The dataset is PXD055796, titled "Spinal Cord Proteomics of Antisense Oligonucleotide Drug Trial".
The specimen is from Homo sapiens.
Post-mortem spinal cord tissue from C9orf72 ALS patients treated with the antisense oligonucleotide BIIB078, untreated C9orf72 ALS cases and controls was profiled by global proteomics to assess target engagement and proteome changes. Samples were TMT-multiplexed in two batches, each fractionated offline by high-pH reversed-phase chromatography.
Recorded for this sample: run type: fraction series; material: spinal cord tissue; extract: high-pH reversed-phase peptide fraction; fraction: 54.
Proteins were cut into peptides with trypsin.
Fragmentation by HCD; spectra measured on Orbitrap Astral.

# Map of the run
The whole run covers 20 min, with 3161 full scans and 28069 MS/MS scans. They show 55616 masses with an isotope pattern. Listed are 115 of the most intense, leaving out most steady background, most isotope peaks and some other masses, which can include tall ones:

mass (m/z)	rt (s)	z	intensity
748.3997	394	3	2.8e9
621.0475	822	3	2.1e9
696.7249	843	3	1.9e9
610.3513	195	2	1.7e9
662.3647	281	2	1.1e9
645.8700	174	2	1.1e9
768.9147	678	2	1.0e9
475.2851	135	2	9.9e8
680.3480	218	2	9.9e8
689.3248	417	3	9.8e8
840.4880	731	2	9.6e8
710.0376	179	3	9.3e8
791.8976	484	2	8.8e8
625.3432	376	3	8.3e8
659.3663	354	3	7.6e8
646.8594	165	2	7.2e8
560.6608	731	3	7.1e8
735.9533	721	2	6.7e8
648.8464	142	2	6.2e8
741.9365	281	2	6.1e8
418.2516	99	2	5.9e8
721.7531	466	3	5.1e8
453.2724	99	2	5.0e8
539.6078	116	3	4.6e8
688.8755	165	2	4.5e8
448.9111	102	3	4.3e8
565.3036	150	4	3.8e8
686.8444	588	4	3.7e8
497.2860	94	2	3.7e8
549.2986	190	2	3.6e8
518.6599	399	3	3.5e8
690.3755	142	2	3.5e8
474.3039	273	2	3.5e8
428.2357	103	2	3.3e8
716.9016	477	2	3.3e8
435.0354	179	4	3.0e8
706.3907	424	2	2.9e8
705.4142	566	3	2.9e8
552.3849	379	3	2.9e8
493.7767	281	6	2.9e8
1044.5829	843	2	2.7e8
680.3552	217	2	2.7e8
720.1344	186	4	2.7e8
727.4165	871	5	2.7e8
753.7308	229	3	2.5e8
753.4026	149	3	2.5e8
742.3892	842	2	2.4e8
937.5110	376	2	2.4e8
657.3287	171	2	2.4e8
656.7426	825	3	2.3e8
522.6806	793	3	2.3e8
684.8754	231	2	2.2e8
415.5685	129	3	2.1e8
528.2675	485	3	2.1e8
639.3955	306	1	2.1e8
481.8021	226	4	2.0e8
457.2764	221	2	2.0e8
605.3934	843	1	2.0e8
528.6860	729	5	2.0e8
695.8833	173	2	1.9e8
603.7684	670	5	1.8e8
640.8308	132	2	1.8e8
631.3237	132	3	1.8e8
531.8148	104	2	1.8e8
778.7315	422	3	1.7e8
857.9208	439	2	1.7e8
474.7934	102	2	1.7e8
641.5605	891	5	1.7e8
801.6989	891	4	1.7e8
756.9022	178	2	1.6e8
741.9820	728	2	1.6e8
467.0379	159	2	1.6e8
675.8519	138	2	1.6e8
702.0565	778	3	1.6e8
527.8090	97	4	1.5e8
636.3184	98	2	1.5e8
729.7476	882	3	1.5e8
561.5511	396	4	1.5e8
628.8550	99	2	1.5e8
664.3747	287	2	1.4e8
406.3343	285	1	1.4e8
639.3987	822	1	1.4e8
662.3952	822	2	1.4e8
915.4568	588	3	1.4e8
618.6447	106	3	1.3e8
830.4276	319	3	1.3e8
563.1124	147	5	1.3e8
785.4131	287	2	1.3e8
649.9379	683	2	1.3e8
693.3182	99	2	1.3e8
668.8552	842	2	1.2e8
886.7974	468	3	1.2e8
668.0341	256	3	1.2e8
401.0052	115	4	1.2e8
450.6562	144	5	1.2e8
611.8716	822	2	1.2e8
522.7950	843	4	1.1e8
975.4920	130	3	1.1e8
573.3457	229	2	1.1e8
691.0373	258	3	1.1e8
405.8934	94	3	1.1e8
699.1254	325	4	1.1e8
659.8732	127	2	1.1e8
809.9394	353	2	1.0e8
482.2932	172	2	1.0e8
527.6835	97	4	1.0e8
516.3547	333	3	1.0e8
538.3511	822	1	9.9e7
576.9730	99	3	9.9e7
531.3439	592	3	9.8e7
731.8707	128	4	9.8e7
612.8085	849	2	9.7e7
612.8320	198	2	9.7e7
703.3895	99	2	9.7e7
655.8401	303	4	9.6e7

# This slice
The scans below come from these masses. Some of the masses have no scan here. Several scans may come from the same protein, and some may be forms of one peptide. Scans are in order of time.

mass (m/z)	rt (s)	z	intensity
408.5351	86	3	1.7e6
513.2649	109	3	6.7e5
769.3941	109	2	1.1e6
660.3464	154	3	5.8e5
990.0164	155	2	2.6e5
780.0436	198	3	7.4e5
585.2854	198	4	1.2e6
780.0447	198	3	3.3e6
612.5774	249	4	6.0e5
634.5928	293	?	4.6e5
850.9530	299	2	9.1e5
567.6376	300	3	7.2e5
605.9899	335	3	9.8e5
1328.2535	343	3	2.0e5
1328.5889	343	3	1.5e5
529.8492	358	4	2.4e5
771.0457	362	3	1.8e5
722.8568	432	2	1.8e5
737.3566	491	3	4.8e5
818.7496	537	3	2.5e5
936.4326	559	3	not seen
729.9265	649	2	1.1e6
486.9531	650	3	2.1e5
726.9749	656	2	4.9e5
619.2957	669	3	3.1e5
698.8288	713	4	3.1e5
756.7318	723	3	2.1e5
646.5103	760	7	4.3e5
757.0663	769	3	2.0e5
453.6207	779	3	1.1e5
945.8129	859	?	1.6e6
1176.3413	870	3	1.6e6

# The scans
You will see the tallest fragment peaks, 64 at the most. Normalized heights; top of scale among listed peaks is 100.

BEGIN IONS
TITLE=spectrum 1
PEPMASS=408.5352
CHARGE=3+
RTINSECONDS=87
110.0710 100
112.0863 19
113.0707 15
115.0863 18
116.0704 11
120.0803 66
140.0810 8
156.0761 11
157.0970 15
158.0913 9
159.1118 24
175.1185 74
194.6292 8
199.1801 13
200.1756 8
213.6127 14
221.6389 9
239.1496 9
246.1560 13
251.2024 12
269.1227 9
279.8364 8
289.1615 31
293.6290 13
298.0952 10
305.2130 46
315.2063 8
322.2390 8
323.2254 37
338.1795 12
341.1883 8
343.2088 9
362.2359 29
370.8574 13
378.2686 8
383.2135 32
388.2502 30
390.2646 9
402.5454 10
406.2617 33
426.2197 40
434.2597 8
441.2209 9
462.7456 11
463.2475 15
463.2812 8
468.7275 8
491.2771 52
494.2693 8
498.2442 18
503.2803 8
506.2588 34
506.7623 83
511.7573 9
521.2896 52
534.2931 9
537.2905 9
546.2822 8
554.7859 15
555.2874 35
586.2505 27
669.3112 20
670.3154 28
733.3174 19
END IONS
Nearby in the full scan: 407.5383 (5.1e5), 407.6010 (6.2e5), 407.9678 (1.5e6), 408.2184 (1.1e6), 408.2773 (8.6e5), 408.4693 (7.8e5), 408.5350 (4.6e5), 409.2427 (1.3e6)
Likeliest peptide: [TMTpro]-GEFC[Carbamidomethyl]HNR
Estimated probability: 0.99
Next best: n/a
Assignments: 110.0710 imm H, 175.1185 y1, 120.0803 imm F, 491.2771 b2, 305.2130 intact tag, 426.2197 y3, 289.1615 y2, 362.2359 b1, 586.2505 y4, 733.3174 y5, 112.0863 imm R-NH3, 213.6127 y3++, 293.6290 y4++, 158.0913 y1-NH3, 463.2812 a2

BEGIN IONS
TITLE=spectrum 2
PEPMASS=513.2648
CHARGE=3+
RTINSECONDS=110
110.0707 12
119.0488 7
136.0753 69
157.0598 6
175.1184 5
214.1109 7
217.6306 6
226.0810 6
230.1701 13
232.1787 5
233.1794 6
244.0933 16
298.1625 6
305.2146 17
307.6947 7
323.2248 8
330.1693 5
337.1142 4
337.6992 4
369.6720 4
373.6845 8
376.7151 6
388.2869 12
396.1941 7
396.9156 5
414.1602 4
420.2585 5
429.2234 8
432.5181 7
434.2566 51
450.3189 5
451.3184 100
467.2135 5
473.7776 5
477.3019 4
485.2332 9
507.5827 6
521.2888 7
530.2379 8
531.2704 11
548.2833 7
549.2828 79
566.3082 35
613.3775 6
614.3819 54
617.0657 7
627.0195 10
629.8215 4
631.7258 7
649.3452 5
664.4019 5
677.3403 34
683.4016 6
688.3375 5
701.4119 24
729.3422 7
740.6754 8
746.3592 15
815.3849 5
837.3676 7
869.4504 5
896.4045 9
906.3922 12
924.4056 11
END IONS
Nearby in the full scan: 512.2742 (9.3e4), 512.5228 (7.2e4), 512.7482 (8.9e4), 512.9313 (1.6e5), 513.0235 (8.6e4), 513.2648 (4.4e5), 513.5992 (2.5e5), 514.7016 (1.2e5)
Likeliest peptide: [TMTpro]-EDQC[Carbamidomethyl]SYK[TMTpro]
Estimated probability: 0.99
Next best: n/a
Assignments: 451.3184 y1, 549.2828 b2, 136.0753 imm Y, 614.3819 y2, 434.2566 b1, 677.3403 b3, 701.4119 y3, 305.2146 intact tag, 244.0933 int(DQ), 906.3922 b5-H2O, 924.4056 b5, 531.2704 b2-H2O, 896.4045 a5, 307.6947 y2++, 837.3676 b4, 521.2888 a2, 683.4016 y3-H2O, 649.3452 a3

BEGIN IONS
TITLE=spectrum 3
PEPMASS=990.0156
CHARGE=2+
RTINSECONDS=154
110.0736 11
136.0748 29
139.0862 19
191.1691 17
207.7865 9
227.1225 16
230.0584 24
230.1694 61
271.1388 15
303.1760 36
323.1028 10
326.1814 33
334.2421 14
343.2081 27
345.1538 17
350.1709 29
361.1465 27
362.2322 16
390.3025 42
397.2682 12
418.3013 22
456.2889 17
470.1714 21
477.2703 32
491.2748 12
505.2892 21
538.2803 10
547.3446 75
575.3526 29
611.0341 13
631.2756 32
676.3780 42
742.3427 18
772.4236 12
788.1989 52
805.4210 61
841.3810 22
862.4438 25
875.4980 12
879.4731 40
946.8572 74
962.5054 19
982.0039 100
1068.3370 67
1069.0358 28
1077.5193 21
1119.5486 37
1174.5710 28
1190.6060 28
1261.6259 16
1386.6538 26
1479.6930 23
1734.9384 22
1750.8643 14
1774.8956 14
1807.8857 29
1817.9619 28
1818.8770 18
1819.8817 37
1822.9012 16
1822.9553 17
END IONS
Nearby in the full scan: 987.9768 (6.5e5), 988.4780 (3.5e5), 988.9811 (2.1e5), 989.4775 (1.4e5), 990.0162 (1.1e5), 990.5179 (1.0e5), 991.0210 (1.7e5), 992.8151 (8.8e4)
Likeliest peptide: [TMTpro]-GQGATAAQQGGYEIPAR
Estimated probability: 0.90
Next best: n/a
Assignments: 805.4210 y7, 326.1814 y3-NH3, 136.0748 imm Y, 343.2081 y3, 862.4438 y8, 456.2889 y4, 362.2322 b1, 334.2421 a1, 772.4236 b6-H2O

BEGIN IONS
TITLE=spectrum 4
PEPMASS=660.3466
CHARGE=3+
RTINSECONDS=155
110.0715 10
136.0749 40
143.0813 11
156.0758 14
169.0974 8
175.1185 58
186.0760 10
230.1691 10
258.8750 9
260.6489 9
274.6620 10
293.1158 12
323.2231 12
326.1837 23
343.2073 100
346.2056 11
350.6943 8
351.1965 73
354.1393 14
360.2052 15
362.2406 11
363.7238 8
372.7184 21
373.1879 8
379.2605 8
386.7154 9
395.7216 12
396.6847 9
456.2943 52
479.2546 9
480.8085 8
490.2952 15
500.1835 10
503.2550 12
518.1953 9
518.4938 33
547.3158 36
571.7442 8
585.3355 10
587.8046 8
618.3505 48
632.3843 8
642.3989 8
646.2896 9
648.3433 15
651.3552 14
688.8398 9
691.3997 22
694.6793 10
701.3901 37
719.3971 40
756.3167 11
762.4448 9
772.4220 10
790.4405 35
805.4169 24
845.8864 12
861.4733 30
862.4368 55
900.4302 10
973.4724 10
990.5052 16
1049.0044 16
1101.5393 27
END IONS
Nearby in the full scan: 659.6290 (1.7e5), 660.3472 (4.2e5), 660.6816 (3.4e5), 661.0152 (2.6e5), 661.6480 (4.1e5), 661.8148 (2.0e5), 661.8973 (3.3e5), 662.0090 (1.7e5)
The same neutral mass as scan 3, in a different charge state and at about the same time. Shared peaks include that scan's b1, y3, y4, y7 and y8.
Likeliest peptide: [TMTpro]-GQGATAAQQGGYEIPAR
Estimated probability: 0.99
Next best: n/a
Assignments: 343.2073 y3, 175.1185 y1, 862.4368 y8, 456.2943 y4, 618.3505 b4, 719.3971 b5, 136.0749 imm Y, 701.3901 b5-H2O, 547.3158 b3, 790.4405 b6, 861.4733 b7, 1101.5393 y10-NH3, 805.4169 y7, 326.1837 y3-NH3, 990.5052 y9, 490.2952 b2, 362.2406 b1, 143.0813 int(AA), 772.4220 b6-H2O, 585.3355 y5, 973.4724 y9-NH3, 762.4448 a6, 169.0974 int(PA)

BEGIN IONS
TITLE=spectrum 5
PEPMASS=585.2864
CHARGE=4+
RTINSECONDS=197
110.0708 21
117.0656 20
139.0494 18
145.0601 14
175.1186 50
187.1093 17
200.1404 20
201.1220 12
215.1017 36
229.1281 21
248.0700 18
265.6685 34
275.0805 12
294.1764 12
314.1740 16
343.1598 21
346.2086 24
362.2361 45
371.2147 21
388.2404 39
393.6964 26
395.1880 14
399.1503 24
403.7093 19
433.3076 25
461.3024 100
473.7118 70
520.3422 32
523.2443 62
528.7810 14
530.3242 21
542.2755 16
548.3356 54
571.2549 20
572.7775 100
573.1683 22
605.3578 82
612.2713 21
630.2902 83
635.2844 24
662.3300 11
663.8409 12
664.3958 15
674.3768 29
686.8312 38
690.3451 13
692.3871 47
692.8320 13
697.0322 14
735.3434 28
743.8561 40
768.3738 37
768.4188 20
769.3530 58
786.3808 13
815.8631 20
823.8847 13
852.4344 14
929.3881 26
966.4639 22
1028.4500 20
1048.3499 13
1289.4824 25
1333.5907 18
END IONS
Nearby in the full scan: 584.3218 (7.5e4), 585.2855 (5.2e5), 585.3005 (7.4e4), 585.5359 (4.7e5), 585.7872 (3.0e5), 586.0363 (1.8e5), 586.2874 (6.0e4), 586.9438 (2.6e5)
Likeliest peptide: [TMTpro]-GVSGSC[Carbamidomethyl]NIDVVC[Carbamidomethyl]PEGDGRR
Estimated probability: 0.99
Next best: n/a
Assignments: 572.7775 y10++, 461.3024 b2, 630.2902 y11++, 605.3578 b4, 473.7118 y8++, 523.2443 y9++, 769.3530 y7-NH3, 548.3356 b3, 175.1186 y1, 692.3871 b5, 362.2361 b1, 743.8561 y13++, 388.2404 y3, 686.8312 y12++, 768.3738 y7-H2O, 215.1017 int(DV), 520.3422 a3, 674.3768 b5-H2O, 735.3434 y13-NH3++, 929.3881 y8-NH3, 393.6964 y7++, 433.3076 a2, 399.1503 int(PEGD), 966.4639 b7, 612.2713 int(PEGDGR), 343.1598 int(NID), 371.2147 y3-NH3, 530.3242 b3-H2O, 1028.4500 y9-NH3, 117.0656 int(SG-CO), 248.0700 int(SC[Carbamidomethyl]), 187.1093 int(VS), 542.2755 y5-H2O, 664.3958 a5, 145.0601 int(SG), 786.3808 y7, 275.0805 int(C[Carbamidomethyl]N)

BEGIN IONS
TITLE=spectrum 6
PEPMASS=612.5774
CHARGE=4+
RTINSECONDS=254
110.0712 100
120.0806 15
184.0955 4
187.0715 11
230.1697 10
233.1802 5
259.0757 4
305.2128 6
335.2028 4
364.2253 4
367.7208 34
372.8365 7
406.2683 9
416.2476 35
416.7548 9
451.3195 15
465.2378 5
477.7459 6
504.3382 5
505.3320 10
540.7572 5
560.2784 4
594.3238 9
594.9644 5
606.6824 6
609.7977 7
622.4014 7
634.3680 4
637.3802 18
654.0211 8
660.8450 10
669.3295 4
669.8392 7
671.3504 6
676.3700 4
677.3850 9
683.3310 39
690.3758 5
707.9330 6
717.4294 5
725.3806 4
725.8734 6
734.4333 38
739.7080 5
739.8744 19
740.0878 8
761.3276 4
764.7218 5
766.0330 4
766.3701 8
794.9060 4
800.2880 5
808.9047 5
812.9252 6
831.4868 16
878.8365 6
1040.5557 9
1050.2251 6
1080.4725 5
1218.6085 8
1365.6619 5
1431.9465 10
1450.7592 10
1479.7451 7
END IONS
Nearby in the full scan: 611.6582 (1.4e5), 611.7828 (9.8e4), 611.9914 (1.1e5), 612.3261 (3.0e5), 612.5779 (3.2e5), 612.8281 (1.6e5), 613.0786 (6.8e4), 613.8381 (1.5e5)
Likeliest peptide: [TMTpro]-ERPTDEEGFLHPPGEK[TMTpro] picked at isotope +1
Estimated probability: 0.90
Next best: n/a
Assignments: 110.0712 imm H, 683.3310 b9++, 734.4333 y4, 416.2476 y5++, 367.7208 y4++, 739.8744 b10++, 637.3802 y3, 831.4868 y5, 451.3195 y1, 120.0806 imm F, 187.0715 int(EG), 609.7977 b8++, 305.2128 intact tag, 1365.6619 b9, 335.2028 b3-H2O++

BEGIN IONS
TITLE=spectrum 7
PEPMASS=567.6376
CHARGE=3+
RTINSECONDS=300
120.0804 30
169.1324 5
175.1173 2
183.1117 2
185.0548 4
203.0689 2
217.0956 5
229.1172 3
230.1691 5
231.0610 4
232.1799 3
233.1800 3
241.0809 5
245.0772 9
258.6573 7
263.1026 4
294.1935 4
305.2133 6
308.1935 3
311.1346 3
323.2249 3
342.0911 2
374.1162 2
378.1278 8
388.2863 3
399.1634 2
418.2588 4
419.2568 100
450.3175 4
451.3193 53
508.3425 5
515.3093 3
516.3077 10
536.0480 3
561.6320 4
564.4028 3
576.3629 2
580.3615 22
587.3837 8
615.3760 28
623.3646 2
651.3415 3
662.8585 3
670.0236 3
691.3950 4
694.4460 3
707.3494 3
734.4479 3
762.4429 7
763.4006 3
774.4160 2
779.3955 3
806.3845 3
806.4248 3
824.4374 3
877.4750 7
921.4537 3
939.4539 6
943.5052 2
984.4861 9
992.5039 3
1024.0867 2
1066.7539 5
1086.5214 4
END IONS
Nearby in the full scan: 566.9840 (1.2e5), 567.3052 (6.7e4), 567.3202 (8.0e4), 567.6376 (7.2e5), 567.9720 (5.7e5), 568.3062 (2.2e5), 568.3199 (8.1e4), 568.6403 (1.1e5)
Likeliest peptide: [TMTpro]-NPVFDDEEK[TMTpro]
Estimated probability: 0.99
Next best: n/a
Assignments: 419.2568 b1, 451.3193 y1, 120.0804 imm F, 615.3760 b3, 580.3615 y2, 516.3077 b2, 245.0772 int(DE), 587.3837 a3, 378.1278 int(FDD), 762.4429 b4, 877.4750 b5, 939.4539 y5, 305.2133 intact tag, 691.3950 y3-H2O, 561.6320 prec-H2O+++, 1086.5214 y6, 231.0610 int(DD), 263.1026 int(FD), 992.5039 b6, 921.4537 y5-H2O, 734.4479 a4, 824.4374 y4, 806.4248 y4-H2O, 374.1162 int(DEE)

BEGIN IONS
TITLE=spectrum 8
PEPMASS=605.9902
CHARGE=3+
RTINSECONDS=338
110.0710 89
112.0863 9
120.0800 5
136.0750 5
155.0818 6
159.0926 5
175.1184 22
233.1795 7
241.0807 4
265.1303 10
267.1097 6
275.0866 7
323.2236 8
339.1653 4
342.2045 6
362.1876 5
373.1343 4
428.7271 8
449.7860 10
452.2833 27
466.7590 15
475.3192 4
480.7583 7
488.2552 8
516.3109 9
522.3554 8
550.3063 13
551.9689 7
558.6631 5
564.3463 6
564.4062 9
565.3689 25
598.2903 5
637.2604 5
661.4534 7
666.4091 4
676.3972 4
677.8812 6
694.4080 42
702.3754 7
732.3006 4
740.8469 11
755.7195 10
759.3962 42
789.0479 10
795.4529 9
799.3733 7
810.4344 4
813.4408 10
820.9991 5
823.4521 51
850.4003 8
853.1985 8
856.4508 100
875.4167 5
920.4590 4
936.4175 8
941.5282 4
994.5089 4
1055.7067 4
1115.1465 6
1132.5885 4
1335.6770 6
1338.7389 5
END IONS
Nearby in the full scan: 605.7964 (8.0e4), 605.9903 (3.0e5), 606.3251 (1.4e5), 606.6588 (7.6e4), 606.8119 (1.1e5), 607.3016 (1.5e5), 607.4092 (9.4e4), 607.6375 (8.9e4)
Likeliest peptide: [TMTpro]-FLEEHPGGEEVLR
Estimated probability: 0.99
Next best: n/a
Assignments: 856.4508 y8, 110.0710 imm H, 823.4521 b4, 759.3962 y7, 694.4080 b3, 452.2833 b1, 565.3689 b2, 175.1184 y1, 516.3109 y4, 112.0863 imm R-NH3, 795.4529 a4, 488.2552 y9-H2O++, 428.7271 y8++, 480.7583 b5++, 702.3754 y6, 267.1097 int(EH), 155.0818 int(PG), 342.2045 int(EVL), 120.0800 imm F, 373.1343 int(GGEE), 676.3972 b3-H2O, 666.4091 a3

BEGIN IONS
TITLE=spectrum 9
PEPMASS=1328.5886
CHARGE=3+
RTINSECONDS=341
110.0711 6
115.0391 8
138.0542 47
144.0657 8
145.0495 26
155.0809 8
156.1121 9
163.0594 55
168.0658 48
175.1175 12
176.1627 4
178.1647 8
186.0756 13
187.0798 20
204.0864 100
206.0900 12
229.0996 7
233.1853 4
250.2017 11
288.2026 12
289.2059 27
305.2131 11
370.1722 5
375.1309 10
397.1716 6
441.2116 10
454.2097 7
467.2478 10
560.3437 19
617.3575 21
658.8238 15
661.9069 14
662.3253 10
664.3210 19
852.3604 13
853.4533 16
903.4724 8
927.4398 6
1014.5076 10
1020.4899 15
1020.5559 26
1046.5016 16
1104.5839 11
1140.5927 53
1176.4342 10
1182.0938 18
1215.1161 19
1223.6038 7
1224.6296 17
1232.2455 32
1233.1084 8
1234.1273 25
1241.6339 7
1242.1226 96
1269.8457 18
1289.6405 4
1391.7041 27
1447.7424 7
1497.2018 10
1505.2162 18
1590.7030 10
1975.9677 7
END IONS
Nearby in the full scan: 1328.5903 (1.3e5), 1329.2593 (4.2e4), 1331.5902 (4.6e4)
Likeliest peptide: [TMTpro]-SPQTN[Glycan:HexNAc2Hex8]GTTGVEQIC[Carbamidomethyl]VDIR picked at isotope +2
Estimated probability: 0.90
Next best: n/a
Assignments: 204.0864 ox HexNAc, 168.0658 ox HexNAc-2H2O, 138.0542 ox HexNAc fragment, 617.3575 b3, 1505.2162 Y4++, 186.0756 ox HexNAc-H2O, 288.2026 y2, 175.1175 y1, 305.2131 intact tag, 375.1309 int(C[Carbamidomethyl]VD), 662.3253 y5, 441.2116 int(PQTN), 1014.5076 y8-H2O, 144.0657 ox HexNAc fragment, 903.4724 y7, 1447.7424 y13, 1241.6339 Y1++, 1289.6405 y11

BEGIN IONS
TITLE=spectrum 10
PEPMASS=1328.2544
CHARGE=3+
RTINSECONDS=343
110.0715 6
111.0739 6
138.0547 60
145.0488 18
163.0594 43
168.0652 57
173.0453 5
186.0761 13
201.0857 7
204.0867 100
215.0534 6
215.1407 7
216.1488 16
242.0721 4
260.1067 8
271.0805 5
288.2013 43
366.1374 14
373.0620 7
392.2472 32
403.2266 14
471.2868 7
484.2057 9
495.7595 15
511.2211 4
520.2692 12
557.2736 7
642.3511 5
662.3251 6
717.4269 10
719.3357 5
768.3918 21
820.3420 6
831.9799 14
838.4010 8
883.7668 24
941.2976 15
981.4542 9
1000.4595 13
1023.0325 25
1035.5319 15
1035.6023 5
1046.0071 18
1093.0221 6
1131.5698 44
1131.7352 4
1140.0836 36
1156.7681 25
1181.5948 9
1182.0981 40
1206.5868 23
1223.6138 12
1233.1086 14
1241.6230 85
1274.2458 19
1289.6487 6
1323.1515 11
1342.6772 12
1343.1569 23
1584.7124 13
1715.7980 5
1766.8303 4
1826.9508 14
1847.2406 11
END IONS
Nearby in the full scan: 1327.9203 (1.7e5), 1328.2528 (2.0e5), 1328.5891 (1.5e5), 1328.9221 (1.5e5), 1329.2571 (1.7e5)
Likeliest peptide: [TMTpro]-SPQTN[Glycan:HexNAc2Hex8]GTTGVEQIC[Carbamidomethyl]VDIR picked at isotope +1
Estimated probability: 0.90
Next best: n/a
Assignments: 204.0867 ox HexNAc, 1241.6230 Y1++, 138.0547 ox HexNAc fragment, 168.0652 ox HexNAc-2H2O, 1131.5698 y9, 288.2013 y2, 1140.0836 Y0++, 392.2472 b1, 1343.1569 Y2++, 403.2266 y3, 366.1374 ox HexHexNAc, 186.0761 ox HexNAc-H2O, 260.1067 int(C[Carbamidomethyl]V), 471.2868 b2-H2O, 662.3251 y5, 1289.6487 y11

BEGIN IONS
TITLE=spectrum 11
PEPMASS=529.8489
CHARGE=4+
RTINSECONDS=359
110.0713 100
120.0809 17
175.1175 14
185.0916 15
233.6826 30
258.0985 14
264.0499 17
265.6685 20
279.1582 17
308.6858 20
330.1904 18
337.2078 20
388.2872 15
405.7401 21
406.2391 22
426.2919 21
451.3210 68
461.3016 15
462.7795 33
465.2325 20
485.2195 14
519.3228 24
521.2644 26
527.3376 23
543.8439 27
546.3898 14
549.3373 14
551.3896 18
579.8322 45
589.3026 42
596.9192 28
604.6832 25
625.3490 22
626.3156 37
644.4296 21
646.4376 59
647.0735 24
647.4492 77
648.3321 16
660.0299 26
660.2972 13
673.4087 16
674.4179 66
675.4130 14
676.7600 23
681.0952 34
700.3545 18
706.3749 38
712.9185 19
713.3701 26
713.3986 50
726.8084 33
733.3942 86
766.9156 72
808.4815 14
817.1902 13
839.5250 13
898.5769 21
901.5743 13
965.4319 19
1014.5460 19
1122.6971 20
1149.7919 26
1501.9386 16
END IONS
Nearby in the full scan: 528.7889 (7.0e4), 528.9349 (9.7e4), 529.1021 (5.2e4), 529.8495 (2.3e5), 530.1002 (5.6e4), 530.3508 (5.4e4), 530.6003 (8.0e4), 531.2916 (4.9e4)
Likeliest peptide: [TMTpro]-QLQHLLK[TMTpro]PVK[TMTpro]
Estimated probability: 0.95
Next best: n/a
Assignments: 110.0713 imm H, 647.4492 y3, 451.3210 y1, 674.4179 b3, 462.7795 b5++, 596.9192 y5++, 519.3228 b6++, 406.2391 b4++

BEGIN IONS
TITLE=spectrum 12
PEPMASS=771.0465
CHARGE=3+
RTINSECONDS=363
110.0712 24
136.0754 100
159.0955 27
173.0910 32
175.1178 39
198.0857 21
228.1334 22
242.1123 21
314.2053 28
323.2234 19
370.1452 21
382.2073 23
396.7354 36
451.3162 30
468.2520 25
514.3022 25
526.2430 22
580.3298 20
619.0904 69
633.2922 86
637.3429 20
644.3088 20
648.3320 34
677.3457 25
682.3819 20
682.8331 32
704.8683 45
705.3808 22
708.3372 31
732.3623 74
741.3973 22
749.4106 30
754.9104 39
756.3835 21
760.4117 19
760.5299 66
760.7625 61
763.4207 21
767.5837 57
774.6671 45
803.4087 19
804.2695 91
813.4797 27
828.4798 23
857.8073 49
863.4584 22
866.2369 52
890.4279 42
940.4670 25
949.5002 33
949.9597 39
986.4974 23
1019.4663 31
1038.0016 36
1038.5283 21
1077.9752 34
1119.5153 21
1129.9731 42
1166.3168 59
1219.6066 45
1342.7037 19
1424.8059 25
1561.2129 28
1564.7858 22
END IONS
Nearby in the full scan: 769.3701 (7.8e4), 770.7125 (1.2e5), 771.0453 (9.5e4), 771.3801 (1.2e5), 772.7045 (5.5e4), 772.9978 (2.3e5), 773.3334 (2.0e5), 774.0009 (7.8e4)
Likeliest peptide: none found

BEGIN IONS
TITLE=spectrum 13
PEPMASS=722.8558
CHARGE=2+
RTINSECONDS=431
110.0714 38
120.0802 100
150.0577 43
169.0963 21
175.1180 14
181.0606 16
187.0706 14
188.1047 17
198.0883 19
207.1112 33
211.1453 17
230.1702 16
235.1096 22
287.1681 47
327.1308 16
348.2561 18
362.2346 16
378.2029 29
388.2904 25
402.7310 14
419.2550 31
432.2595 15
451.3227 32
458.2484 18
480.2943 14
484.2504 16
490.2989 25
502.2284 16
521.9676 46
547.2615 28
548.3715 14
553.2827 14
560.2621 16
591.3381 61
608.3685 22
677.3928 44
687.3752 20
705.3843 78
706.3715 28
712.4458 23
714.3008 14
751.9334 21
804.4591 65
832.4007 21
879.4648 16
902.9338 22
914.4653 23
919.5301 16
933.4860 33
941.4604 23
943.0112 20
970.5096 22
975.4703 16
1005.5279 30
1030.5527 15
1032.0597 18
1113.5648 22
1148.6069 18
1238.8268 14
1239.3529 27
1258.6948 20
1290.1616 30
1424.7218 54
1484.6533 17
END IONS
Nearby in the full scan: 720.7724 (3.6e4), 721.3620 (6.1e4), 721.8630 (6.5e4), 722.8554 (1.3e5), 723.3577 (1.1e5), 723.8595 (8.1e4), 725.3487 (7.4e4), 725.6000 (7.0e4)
Likeliest peptide: [TMTpro]-NATNVEQSFM
Estimated probability: 0.99
Next best: n/a
Assignments: 120.0802 imm F, 705.3843 b4, 804.4591 b5, 591.3381 b3, 677.3928 a4, 150.0577 y1, 933.4860 b6, 419.2550 b1, 490.2989 b2, 687.3752 b4-H2O, 1148.6069 b8

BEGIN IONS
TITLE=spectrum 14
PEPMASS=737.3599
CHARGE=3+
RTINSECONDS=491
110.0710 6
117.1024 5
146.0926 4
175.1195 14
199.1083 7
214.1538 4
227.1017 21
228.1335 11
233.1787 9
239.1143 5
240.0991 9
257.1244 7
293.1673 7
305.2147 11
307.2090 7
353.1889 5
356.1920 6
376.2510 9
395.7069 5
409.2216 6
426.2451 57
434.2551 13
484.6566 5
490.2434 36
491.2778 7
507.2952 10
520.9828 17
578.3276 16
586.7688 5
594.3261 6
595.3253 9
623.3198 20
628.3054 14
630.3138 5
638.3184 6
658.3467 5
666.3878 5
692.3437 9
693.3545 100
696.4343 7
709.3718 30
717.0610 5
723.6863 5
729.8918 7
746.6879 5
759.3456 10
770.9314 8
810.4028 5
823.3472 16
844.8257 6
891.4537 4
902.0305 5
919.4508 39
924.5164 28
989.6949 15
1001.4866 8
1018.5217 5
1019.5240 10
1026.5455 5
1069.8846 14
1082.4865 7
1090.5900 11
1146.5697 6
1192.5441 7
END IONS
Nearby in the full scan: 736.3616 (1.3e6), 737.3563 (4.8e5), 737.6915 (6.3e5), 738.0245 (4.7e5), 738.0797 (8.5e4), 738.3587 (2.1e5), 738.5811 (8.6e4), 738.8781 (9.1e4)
Likeliest peptide: [TMTpro]-AMADPEVQQIMSDPAM[Oxidation]R
Estimated probability: 0.99
Next best: n/a
Assignments: 693.3545 b4, 426.2451 y4-CH4SO, 919.4508 b6, 490.2434 y4, 578.3276 b3, 823.3472 y7, 175.1195 y1, 628.3054 y6-CH4SO, 305.2147 intact tag, 507.2952 b2, 759.3456 y13++, 376.2510 b1, 1192.5441 y10, 356.1920 int(VQQ), 1146.5697 b8, 1018.5217 b7, 891.4537 a6

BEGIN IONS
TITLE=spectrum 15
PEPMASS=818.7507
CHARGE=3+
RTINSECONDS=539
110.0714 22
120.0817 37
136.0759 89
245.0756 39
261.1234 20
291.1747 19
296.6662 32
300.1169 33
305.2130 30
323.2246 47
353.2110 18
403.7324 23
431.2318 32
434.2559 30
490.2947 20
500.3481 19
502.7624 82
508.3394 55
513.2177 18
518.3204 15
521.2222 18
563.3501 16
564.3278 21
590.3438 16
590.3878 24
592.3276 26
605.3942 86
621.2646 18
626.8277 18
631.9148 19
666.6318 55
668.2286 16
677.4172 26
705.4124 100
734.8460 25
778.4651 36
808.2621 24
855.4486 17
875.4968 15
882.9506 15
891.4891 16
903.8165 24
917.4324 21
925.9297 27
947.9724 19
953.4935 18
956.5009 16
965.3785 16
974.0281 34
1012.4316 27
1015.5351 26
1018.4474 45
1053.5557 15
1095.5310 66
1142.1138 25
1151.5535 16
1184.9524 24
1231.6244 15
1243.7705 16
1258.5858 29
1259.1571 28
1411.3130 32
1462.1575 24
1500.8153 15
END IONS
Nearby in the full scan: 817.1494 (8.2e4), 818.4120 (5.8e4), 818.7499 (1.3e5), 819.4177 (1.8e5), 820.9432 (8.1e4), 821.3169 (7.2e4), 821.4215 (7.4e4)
Likeliest peptide: [TMTpro]-ESAITC[Carbamidomethyl]EYLDEAYPGK[TMTpro]
Estimated probability: 0.80
Next best: n/a
Assignments: 705.4124 b4, 136.0759 imm Y, 605.3942 y3, 1095.5310 b7, 508.3394 y2, 305.2130 intact tag, 434.2559 b1, 1258.5858 b8, 592.3276 b3, 677.4172 a4, 564.3278 a3, 521.2222 int(EYLD)

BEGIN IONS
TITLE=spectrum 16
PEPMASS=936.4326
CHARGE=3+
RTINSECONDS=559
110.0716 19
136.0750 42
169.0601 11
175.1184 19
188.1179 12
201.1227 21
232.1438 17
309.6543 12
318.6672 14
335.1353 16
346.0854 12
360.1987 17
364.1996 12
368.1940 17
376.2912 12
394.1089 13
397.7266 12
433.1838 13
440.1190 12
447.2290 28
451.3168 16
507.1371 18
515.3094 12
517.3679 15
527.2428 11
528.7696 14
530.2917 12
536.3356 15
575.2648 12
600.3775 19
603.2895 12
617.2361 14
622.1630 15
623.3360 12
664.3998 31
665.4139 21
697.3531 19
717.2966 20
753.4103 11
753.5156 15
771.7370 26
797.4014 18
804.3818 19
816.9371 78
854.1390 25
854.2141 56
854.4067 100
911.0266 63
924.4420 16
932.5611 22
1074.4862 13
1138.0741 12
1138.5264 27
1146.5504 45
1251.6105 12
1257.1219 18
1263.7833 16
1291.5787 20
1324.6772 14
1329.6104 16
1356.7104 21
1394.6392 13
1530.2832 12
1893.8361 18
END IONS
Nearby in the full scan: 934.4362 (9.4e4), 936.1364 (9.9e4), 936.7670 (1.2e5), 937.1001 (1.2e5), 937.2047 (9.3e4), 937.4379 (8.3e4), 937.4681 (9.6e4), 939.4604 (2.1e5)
Likeliest peptide: [TMTpro]-VLM[Oxidation]EDDDLYSC[Carbamidomethyl]M[Oxidation]VENPISQGR
Estimated probability: 0.90
Next best: n/a
Assignments: 1146.5504 y10, 136.0750 imm Y, 664.3998 b3, 447.2290 y4, 1138.5264 b7, 175.1184 y1, 507.1371 int(M[Oxidation]EDD), 232.1438 y2, 360.1987 y3, 517.3679 b2, 1251.6105 b8, 376.2912 a1, 346.0854 int(DDD), 753.4103 y7-H2O

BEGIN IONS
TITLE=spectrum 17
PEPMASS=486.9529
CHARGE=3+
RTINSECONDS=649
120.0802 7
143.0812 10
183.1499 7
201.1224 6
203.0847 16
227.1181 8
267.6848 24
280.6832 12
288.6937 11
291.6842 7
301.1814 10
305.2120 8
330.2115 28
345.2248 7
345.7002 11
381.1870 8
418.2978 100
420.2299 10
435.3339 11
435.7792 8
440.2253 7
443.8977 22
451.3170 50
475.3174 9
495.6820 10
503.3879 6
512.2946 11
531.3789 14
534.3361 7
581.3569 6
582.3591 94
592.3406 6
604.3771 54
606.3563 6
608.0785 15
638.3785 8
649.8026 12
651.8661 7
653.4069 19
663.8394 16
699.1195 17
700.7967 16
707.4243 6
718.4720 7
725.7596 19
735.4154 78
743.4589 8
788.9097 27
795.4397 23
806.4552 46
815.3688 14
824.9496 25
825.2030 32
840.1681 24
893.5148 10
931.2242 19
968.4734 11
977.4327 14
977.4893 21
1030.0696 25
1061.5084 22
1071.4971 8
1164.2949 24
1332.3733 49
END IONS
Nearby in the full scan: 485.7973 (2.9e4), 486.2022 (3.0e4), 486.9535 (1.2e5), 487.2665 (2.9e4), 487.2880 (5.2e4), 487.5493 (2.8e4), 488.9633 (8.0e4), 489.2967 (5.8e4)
Likeliest peptide: [TMTpro]-LWMAAMK[TMTpro]
Estimated probability: 0.99
Next best: n/a
Assignments: 418.2978 b1, 582.3591 y2, 735.4154 b3, 604.3771 b2, 451.3170 y1, 806.4552 b4, 305.2120 intact tag, 291.6842 y2++, 707.4243 a3

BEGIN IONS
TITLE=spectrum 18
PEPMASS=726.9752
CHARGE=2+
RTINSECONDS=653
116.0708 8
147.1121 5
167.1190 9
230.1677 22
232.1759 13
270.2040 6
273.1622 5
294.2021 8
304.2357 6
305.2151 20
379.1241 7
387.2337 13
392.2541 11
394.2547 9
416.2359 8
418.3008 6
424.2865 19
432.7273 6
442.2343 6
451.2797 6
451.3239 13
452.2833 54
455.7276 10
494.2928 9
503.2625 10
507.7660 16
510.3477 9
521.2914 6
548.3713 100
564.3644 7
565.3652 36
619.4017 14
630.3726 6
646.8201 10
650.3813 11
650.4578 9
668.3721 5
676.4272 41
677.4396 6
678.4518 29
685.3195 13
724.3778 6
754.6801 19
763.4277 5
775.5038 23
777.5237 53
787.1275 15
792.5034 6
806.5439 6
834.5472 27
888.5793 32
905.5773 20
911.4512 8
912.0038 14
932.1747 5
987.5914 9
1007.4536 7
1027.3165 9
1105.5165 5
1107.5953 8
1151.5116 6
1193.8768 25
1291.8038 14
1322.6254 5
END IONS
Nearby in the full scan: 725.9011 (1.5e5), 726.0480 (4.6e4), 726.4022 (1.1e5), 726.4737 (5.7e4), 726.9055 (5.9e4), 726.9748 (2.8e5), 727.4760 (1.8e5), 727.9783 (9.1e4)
Likeliest peptide: [TMTpro]-FLLVGAPK[TMTpro]
Estimated probability: 0.99
Next best: n/a
Assignments: 548.3713 y2, 452.2833 b1, 777.5237 b4, 676.4272 y4, 565.3652 b2, 888.5793 y6, 678.4518 b3, 834.5472 b5, 775.5038 y5, 905.5773 b6, 305.2151 intact tag, 424.2865 a1, 619.4017 y3, 451.3239 y1, 650.4578 a3, 806.5439 a5

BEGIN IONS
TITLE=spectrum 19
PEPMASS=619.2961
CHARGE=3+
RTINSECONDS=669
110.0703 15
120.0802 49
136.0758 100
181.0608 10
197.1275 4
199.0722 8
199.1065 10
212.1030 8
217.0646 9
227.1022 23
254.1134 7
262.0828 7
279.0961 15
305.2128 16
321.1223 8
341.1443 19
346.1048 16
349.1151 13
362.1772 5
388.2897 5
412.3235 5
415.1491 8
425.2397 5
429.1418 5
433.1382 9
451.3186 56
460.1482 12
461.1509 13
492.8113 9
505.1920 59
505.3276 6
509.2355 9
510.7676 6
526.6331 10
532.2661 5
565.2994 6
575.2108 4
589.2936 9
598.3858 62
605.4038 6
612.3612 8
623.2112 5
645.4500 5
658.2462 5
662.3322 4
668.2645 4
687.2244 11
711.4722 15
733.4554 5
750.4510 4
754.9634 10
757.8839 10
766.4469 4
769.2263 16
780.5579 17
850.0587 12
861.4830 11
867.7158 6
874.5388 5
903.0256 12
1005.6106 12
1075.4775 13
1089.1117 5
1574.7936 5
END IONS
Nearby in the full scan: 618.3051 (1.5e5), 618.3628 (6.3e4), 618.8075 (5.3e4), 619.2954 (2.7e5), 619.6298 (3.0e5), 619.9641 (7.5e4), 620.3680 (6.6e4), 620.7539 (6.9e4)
Likeliest peptide: [Acetyl]-SSM[Oxidation]NPEYDYLFK[TMTpro]
Estimated probability: 0.90
Next best: n/a
Assignments: 136.0758 imm Y, 598.3858 y2, 505.1920 int(PEYD), 451.3186 y1, 120.0802 imm F, 341.1443 int(NPE), 346.1048 b3-H2O, 305.2128 intact tag, 711.4722 y3, 349.1151 int(SM[Oxidation]N), 460.1482 b4-H2O, 687.2244 b6-NH3, 199.0722 b2-H2O, 874.5388 y4, 575.2108 b5

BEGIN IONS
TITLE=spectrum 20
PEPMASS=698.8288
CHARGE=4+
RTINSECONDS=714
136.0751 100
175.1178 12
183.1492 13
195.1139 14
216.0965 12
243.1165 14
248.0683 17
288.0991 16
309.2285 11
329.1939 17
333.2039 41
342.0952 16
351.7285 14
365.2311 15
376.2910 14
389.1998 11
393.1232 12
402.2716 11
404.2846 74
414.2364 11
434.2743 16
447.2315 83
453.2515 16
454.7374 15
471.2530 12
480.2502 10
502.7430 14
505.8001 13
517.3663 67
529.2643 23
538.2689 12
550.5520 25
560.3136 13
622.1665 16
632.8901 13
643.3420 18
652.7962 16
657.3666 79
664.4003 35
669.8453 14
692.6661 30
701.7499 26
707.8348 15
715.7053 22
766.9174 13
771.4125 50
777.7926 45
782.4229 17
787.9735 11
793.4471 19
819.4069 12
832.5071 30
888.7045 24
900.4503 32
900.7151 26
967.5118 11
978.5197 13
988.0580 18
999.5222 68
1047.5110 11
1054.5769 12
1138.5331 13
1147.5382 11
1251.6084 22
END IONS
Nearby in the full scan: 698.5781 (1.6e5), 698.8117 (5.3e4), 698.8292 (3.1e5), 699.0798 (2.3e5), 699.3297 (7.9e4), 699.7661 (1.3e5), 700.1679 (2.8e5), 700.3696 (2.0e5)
Likeliest peptide: [TMTpro]-VLM[Oxidation]EDDDLYSC[Carbamidomethyl]MVENPISQGR picked at isotope +1
Estimated probability: 0.99
Next best: n/a
Assignments: 136.0751 imm Y, 447.2315 y4, 657.3666 y6, 404.2846 b1, 999.5222 y9, 517.3663 b2, 771.4125 y7, 664.4003 b3, 900.4503 y8, 1251.6084 b8, 793.4471 b4, 329.1939 y6++, 248.0683 int(SC[Carbamidomethyl]), 376.2910 a1, 1138.5331 b7, 560.3136 y5, 175.1178 y1, 216.0965 int(SQ)

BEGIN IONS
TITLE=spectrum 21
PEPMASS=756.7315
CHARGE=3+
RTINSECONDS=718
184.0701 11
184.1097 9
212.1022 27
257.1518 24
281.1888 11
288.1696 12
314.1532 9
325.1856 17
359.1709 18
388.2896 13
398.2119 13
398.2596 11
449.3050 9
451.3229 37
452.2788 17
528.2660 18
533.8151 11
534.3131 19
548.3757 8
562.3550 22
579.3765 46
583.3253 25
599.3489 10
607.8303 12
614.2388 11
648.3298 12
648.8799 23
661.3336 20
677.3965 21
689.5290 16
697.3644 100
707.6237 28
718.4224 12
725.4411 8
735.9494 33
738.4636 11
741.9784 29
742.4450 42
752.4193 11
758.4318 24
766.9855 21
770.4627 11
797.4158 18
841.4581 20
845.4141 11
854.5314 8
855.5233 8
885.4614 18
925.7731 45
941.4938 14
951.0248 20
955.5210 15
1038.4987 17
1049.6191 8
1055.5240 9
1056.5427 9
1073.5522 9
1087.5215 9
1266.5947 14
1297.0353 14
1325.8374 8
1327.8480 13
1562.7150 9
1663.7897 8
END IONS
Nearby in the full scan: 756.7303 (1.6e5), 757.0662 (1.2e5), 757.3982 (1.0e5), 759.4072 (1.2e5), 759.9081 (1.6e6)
Likeliest peptide: [TMTpro]-FMNPFNM[Oxidation]PNLYQK[TMTpro]
Estimated probability: 0.99
Next best: n/a
Assignments: 697.3644 b3, 579.3765 y2, 742.4450 y3, 451.3229 y1, 583.3253 b2, 562.3550 y2-NH3, 359.1709 int(NPF), 1038.4987 b6-NH3, 452.2788 b1, 325.1856 int(PNL), 941.4938 b5, 533.8151 y6++, 1055.5240 b6, 855.5233 y4

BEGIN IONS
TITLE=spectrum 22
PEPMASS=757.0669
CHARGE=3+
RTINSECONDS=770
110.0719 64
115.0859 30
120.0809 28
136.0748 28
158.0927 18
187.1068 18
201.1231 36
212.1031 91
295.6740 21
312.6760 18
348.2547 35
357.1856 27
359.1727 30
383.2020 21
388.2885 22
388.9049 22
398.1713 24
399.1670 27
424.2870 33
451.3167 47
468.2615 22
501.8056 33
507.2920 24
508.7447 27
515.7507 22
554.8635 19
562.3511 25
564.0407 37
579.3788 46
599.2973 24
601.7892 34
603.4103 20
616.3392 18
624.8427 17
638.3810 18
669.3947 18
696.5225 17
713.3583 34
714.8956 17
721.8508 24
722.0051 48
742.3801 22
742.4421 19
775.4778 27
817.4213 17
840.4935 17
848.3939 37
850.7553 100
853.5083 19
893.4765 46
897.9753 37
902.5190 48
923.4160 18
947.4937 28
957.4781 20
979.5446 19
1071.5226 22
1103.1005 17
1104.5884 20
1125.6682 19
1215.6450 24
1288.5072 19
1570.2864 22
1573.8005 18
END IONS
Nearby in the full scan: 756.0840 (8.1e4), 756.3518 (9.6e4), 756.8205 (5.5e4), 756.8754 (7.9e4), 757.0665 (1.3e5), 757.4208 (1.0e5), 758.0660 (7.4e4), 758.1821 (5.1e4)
Likeliest peptide: [TMTpro]-FM[Oxidation]NPFNMPNLYQK[TMTpro] picked at isotope +1
Estimated probability: 0.75
Next best: n/a
Assignments: 451.3167 y1, 893.4765 b5-CH4SO, 579.3788 y2, 713.3583 b3, 424.2870 a1, 136.0748 imm Y, 120.0809 imm F, 562.3511 y2-NH3, 1071.5226 b6, 957.4781 b5, 742.4421 y3

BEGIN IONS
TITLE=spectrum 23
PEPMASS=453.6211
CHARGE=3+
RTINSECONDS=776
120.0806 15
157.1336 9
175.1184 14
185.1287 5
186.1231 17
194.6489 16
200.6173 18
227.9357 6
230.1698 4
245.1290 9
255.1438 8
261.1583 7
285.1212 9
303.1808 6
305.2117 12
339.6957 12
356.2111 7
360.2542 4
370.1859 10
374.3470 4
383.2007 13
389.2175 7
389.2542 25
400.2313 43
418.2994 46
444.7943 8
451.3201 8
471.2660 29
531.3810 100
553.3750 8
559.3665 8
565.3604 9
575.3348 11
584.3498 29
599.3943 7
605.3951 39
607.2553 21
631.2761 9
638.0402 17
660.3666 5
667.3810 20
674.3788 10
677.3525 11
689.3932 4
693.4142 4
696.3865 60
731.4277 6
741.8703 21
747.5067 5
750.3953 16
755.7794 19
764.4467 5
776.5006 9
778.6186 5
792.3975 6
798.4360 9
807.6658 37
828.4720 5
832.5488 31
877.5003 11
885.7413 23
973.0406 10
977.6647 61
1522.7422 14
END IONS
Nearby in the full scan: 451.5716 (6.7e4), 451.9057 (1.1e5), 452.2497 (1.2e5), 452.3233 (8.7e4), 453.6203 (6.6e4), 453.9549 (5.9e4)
Likeliest peptide: [TMTpro]-LLPFLAPGAR
Estimated probability: 0.99
Next best: n/a
Assignments: 531.3810 b2, 418.2994 b1, 400.2313 y4, 584.3498 y6, 471.2660 y5, 200.6173 y4++, 120.0806 imm F, 175.1184 y1, 383.2007 y4-NH3, 305.2117 intact tag, 303.1808 y3, 731.4277 y7, 828.4720 y8

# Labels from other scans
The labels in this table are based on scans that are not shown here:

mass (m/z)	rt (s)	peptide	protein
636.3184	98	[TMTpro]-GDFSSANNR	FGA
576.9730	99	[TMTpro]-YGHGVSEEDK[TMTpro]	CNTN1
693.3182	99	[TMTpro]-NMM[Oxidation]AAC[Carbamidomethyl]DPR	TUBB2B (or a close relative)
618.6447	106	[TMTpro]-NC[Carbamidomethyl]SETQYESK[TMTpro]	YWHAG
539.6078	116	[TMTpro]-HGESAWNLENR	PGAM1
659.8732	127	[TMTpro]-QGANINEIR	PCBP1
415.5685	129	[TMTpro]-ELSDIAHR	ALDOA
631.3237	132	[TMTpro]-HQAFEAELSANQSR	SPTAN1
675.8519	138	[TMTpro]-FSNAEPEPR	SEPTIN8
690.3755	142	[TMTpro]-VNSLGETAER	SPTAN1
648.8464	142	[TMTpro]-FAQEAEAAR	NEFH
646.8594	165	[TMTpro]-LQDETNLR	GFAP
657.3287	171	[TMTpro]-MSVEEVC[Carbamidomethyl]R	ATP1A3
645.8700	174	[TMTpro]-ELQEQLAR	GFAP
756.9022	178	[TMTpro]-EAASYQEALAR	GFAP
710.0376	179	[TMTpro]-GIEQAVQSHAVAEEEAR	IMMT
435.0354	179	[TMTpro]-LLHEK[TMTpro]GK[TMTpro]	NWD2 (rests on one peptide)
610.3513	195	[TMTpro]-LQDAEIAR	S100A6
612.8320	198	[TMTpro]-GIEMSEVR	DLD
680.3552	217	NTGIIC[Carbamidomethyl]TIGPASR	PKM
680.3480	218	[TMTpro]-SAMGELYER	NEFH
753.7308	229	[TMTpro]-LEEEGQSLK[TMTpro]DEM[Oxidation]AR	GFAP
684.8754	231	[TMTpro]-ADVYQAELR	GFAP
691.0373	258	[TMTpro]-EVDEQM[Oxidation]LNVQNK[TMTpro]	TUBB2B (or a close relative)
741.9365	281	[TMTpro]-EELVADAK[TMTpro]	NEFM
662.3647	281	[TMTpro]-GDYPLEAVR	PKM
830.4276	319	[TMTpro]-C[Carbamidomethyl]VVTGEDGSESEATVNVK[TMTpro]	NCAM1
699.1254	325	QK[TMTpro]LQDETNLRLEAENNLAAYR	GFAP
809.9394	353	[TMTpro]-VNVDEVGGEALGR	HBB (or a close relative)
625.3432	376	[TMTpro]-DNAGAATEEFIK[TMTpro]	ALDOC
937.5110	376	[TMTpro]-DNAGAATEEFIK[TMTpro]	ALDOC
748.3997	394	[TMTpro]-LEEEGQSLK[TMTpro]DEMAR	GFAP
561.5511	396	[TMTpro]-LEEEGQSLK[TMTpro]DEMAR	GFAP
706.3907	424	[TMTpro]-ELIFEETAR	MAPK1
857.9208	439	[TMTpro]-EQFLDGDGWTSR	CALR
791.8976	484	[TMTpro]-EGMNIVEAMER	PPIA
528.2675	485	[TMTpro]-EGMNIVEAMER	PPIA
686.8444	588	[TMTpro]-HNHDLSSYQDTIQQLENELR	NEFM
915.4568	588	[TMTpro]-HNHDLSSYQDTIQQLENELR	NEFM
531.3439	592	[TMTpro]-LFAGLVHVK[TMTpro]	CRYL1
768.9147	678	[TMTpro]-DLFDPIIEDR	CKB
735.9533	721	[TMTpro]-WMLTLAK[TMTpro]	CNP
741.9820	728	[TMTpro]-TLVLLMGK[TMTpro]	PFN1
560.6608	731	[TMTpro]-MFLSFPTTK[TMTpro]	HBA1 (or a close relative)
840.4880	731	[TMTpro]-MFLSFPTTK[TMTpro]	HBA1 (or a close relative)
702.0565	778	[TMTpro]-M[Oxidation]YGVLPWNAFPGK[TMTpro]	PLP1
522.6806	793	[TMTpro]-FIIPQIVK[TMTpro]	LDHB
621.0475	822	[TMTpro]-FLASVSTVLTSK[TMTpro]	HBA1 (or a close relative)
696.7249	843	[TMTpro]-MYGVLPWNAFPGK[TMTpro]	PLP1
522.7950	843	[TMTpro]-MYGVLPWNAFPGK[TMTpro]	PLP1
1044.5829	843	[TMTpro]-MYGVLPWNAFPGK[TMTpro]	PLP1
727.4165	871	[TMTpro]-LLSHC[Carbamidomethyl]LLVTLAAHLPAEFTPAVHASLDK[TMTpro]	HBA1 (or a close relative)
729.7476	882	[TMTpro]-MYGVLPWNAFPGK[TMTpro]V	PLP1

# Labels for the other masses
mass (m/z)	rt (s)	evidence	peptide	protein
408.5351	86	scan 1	[TMTpro]-GEFC[Carbamidomethyl]HNR	UBA1
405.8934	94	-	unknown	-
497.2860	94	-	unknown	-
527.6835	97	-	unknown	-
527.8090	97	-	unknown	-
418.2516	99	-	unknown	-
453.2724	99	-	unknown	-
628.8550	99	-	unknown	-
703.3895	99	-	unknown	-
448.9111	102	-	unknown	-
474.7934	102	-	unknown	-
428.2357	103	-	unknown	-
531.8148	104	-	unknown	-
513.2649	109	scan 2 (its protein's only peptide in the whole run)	[TMTpro]-EDQC[Carbamidomethyl]SYK[TMTpro]	CRBN (rests on one peptide)
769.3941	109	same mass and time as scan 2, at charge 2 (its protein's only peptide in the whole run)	[TMTpro]-EDQC[Carbamidomethyl]SYK[TMTpro]	CRBN (rests on one peptide)
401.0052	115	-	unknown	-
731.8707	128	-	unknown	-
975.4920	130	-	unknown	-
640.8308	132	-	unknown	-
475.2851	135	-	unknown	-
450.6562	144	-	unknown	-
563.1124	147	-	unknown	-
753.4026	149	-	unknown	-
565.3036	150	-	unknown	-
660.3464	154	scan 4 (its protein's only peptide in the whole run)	[TMTpro]-GQGATAAQQGGYEIPAR	KLC4 (rests on one peptide)
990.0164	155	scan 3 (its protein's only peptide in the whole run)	[TMTpro]-GQGATAAQQGGYEIPAR	KLC4 (rests on one peptide)
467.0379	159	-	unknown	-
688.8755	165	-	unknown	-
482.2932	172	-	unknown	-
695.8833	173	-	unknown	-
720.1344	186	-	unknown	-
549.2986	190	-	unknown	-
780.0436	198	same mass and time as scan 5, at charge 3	[TMTpro]-GVSGSC[Carbamidomethyl]NIDVVC[Carbamidomethyl]PEGDGRR	Protease 1 (P15636) of Achromobacter lyticus, a contaminant
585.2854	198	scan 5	[TMTpro]-GVSGSC[Carbamidomethyl]NIDVVC[Carbamidomethyl]PEGDGRR	Protease 1 (P15636) of Achromobacter lyticus, a contaminant
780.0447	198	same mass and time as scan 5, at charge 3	[TMTpro]-GVSGSC[Carbamidomethyl]NIDVVC[Carbamidomethyl]PEGDGRR	Protease 1 (P15636) of Achromobacter lyticus, a contaminant
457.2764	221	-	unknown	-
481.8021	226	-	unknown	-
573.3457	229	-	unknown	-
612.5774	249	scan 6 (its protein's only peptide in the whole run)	[TMTpro]-ERPTDEEGFLHPPGEK[TMTpro] picked at isotope +1	ITPR3 (rests on one peptide)
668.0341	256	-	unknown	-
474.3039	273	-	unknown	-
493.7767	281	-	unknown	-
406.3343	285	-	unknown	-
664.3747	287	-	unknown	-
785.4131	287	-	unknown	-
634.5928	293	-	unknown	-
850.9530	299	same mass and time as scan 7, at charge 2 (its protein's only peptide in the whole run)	[TMTpro]-NPVFDDEEK[TMTpro]	GGA3 (rests on one peptide)
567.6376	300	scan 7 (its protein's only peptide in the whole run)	[TMTpro]-NPVFDDEEK[TMTpro]	GGA3 (rests on one peptide)
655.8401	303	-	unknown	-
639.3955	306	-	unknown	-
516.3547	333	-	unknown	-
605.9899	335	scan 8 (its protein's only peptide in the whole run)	[TMTpro]-FLEEHPGGEEVLR	CYB5A (rests on one peptide)
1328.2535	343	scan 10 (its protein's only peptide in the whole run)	[TMTpro]-SPQTN[Glycan:HexNAc2Hex8]GTTGVEQIC[Carbamidomethyl]VDIR picked at isotope +1	GPM6B (rests on one peptide)
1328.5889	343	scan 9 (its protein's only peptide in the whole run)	[TMTpro]-SPQTN[Glycan:HexNAc2Hex8]GTTGVEQIC[Carbamidomethyl]VDIR picked at isotope +2	GPM6B (rests on one peptide)
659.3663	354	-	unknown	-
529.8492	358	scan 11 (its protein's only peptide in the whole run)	[TMTpro]-QLQHLLK[TMTpro]PVK[TMTpro]	ITPR3 (rests on one peptide)
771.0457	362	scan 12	unknown	-
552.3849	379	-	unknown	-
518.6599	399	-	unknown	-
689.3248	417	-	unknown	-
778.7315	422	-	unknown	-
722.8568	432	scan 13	[TMTpro]-NATNVEQSFM	RAB1A
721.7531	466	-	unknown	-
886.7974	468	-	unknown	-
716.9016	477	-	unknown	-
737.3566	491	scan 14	[TMTpro]-AMADPEVQQIMSDPAM[Oxidation]R	STIP1
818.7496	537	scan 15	[TMTpro]-ESAITC[Carbamidomethyl]EYLDEAYPGK[TMTpro] (uncertain)	GSTO1, if the peptide is right
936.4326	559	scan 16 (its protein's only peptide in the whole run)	[TMTpro]-VLM[Oxidation]EDDDLYSC[Carbamidomethyl]M[Oxidation]VENPISQGR	HEPACAM (rests on one peptide)
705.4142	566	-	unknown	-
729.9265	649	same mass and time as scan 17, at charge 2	[TMTpro]-LWMAAMK[TMTpro]	GSTO1
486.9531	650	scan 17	[TMTpro]-LWMAAMK[TMTpro]	GSTO1
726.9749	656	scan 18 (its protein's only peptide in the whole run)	[TMTpro]-FLLVGAPK[TMTpro]	ITGAV (rests on one peptide)
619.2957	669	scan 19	[Acetyl]-SSM[Oxidation]NPEYDYLFK[TMTpro]	RAB1A
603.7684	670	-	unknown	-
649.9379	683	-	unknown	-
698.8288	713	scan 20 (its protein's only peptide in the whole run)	[TMTpro]-VLM[Oxidation]EDDDLYSC[Carbamidomethyl]MVENPISQGR picked at isotope +1	HEPACAM (rests on one peptide)
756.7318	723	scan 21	[TMTpro]-FMNPFNM[Oxidation]PNLYQK[TMTpro]	STIP1
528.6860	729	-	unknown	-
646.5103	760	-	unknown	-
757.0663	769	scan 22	[TMTpro]-FM[Oxidation]NPFNMPNLYQK[TMTpro] picked at isotope +1 (uncertain)	STIP1, if the peptide is right
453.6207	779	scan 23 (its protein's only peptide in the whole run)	[TMTpro]-LLPFLAPGAR	HGH1 (rests on one peptide)
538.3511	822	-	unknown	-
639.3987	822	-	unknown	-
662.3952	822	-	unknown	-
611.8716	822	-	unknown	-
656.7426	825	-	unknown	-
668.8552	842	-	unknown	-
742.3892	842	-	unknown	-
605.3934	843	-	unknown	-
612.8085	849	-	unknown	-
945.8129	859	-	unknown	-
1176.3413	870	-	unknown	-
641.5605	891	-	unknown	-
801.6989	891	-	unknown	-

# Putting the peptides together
- Scans 6 and 11: 2 peptides of Inositol 1,4,5-trisphosphate-gated calcium channel ITPR3 (ITPR3, Q14573). These scans cover residues 1149-1164 and 2066-2075 of its 2671 residues.
- Scans 13 and 19: 2 peptides of Ras-related protein Rab-1A (RAB1A, P62820). These scans cover residues 2-13 and 157-166 of its 205 residues.
- Scans 14 and 21: 2 peptides of Stress-induced-phosphoprotein 1 (STIP1, P31948). These scans cover residues 124-136 and 489-505 of its 543 residues. Scan 22 may belong here too.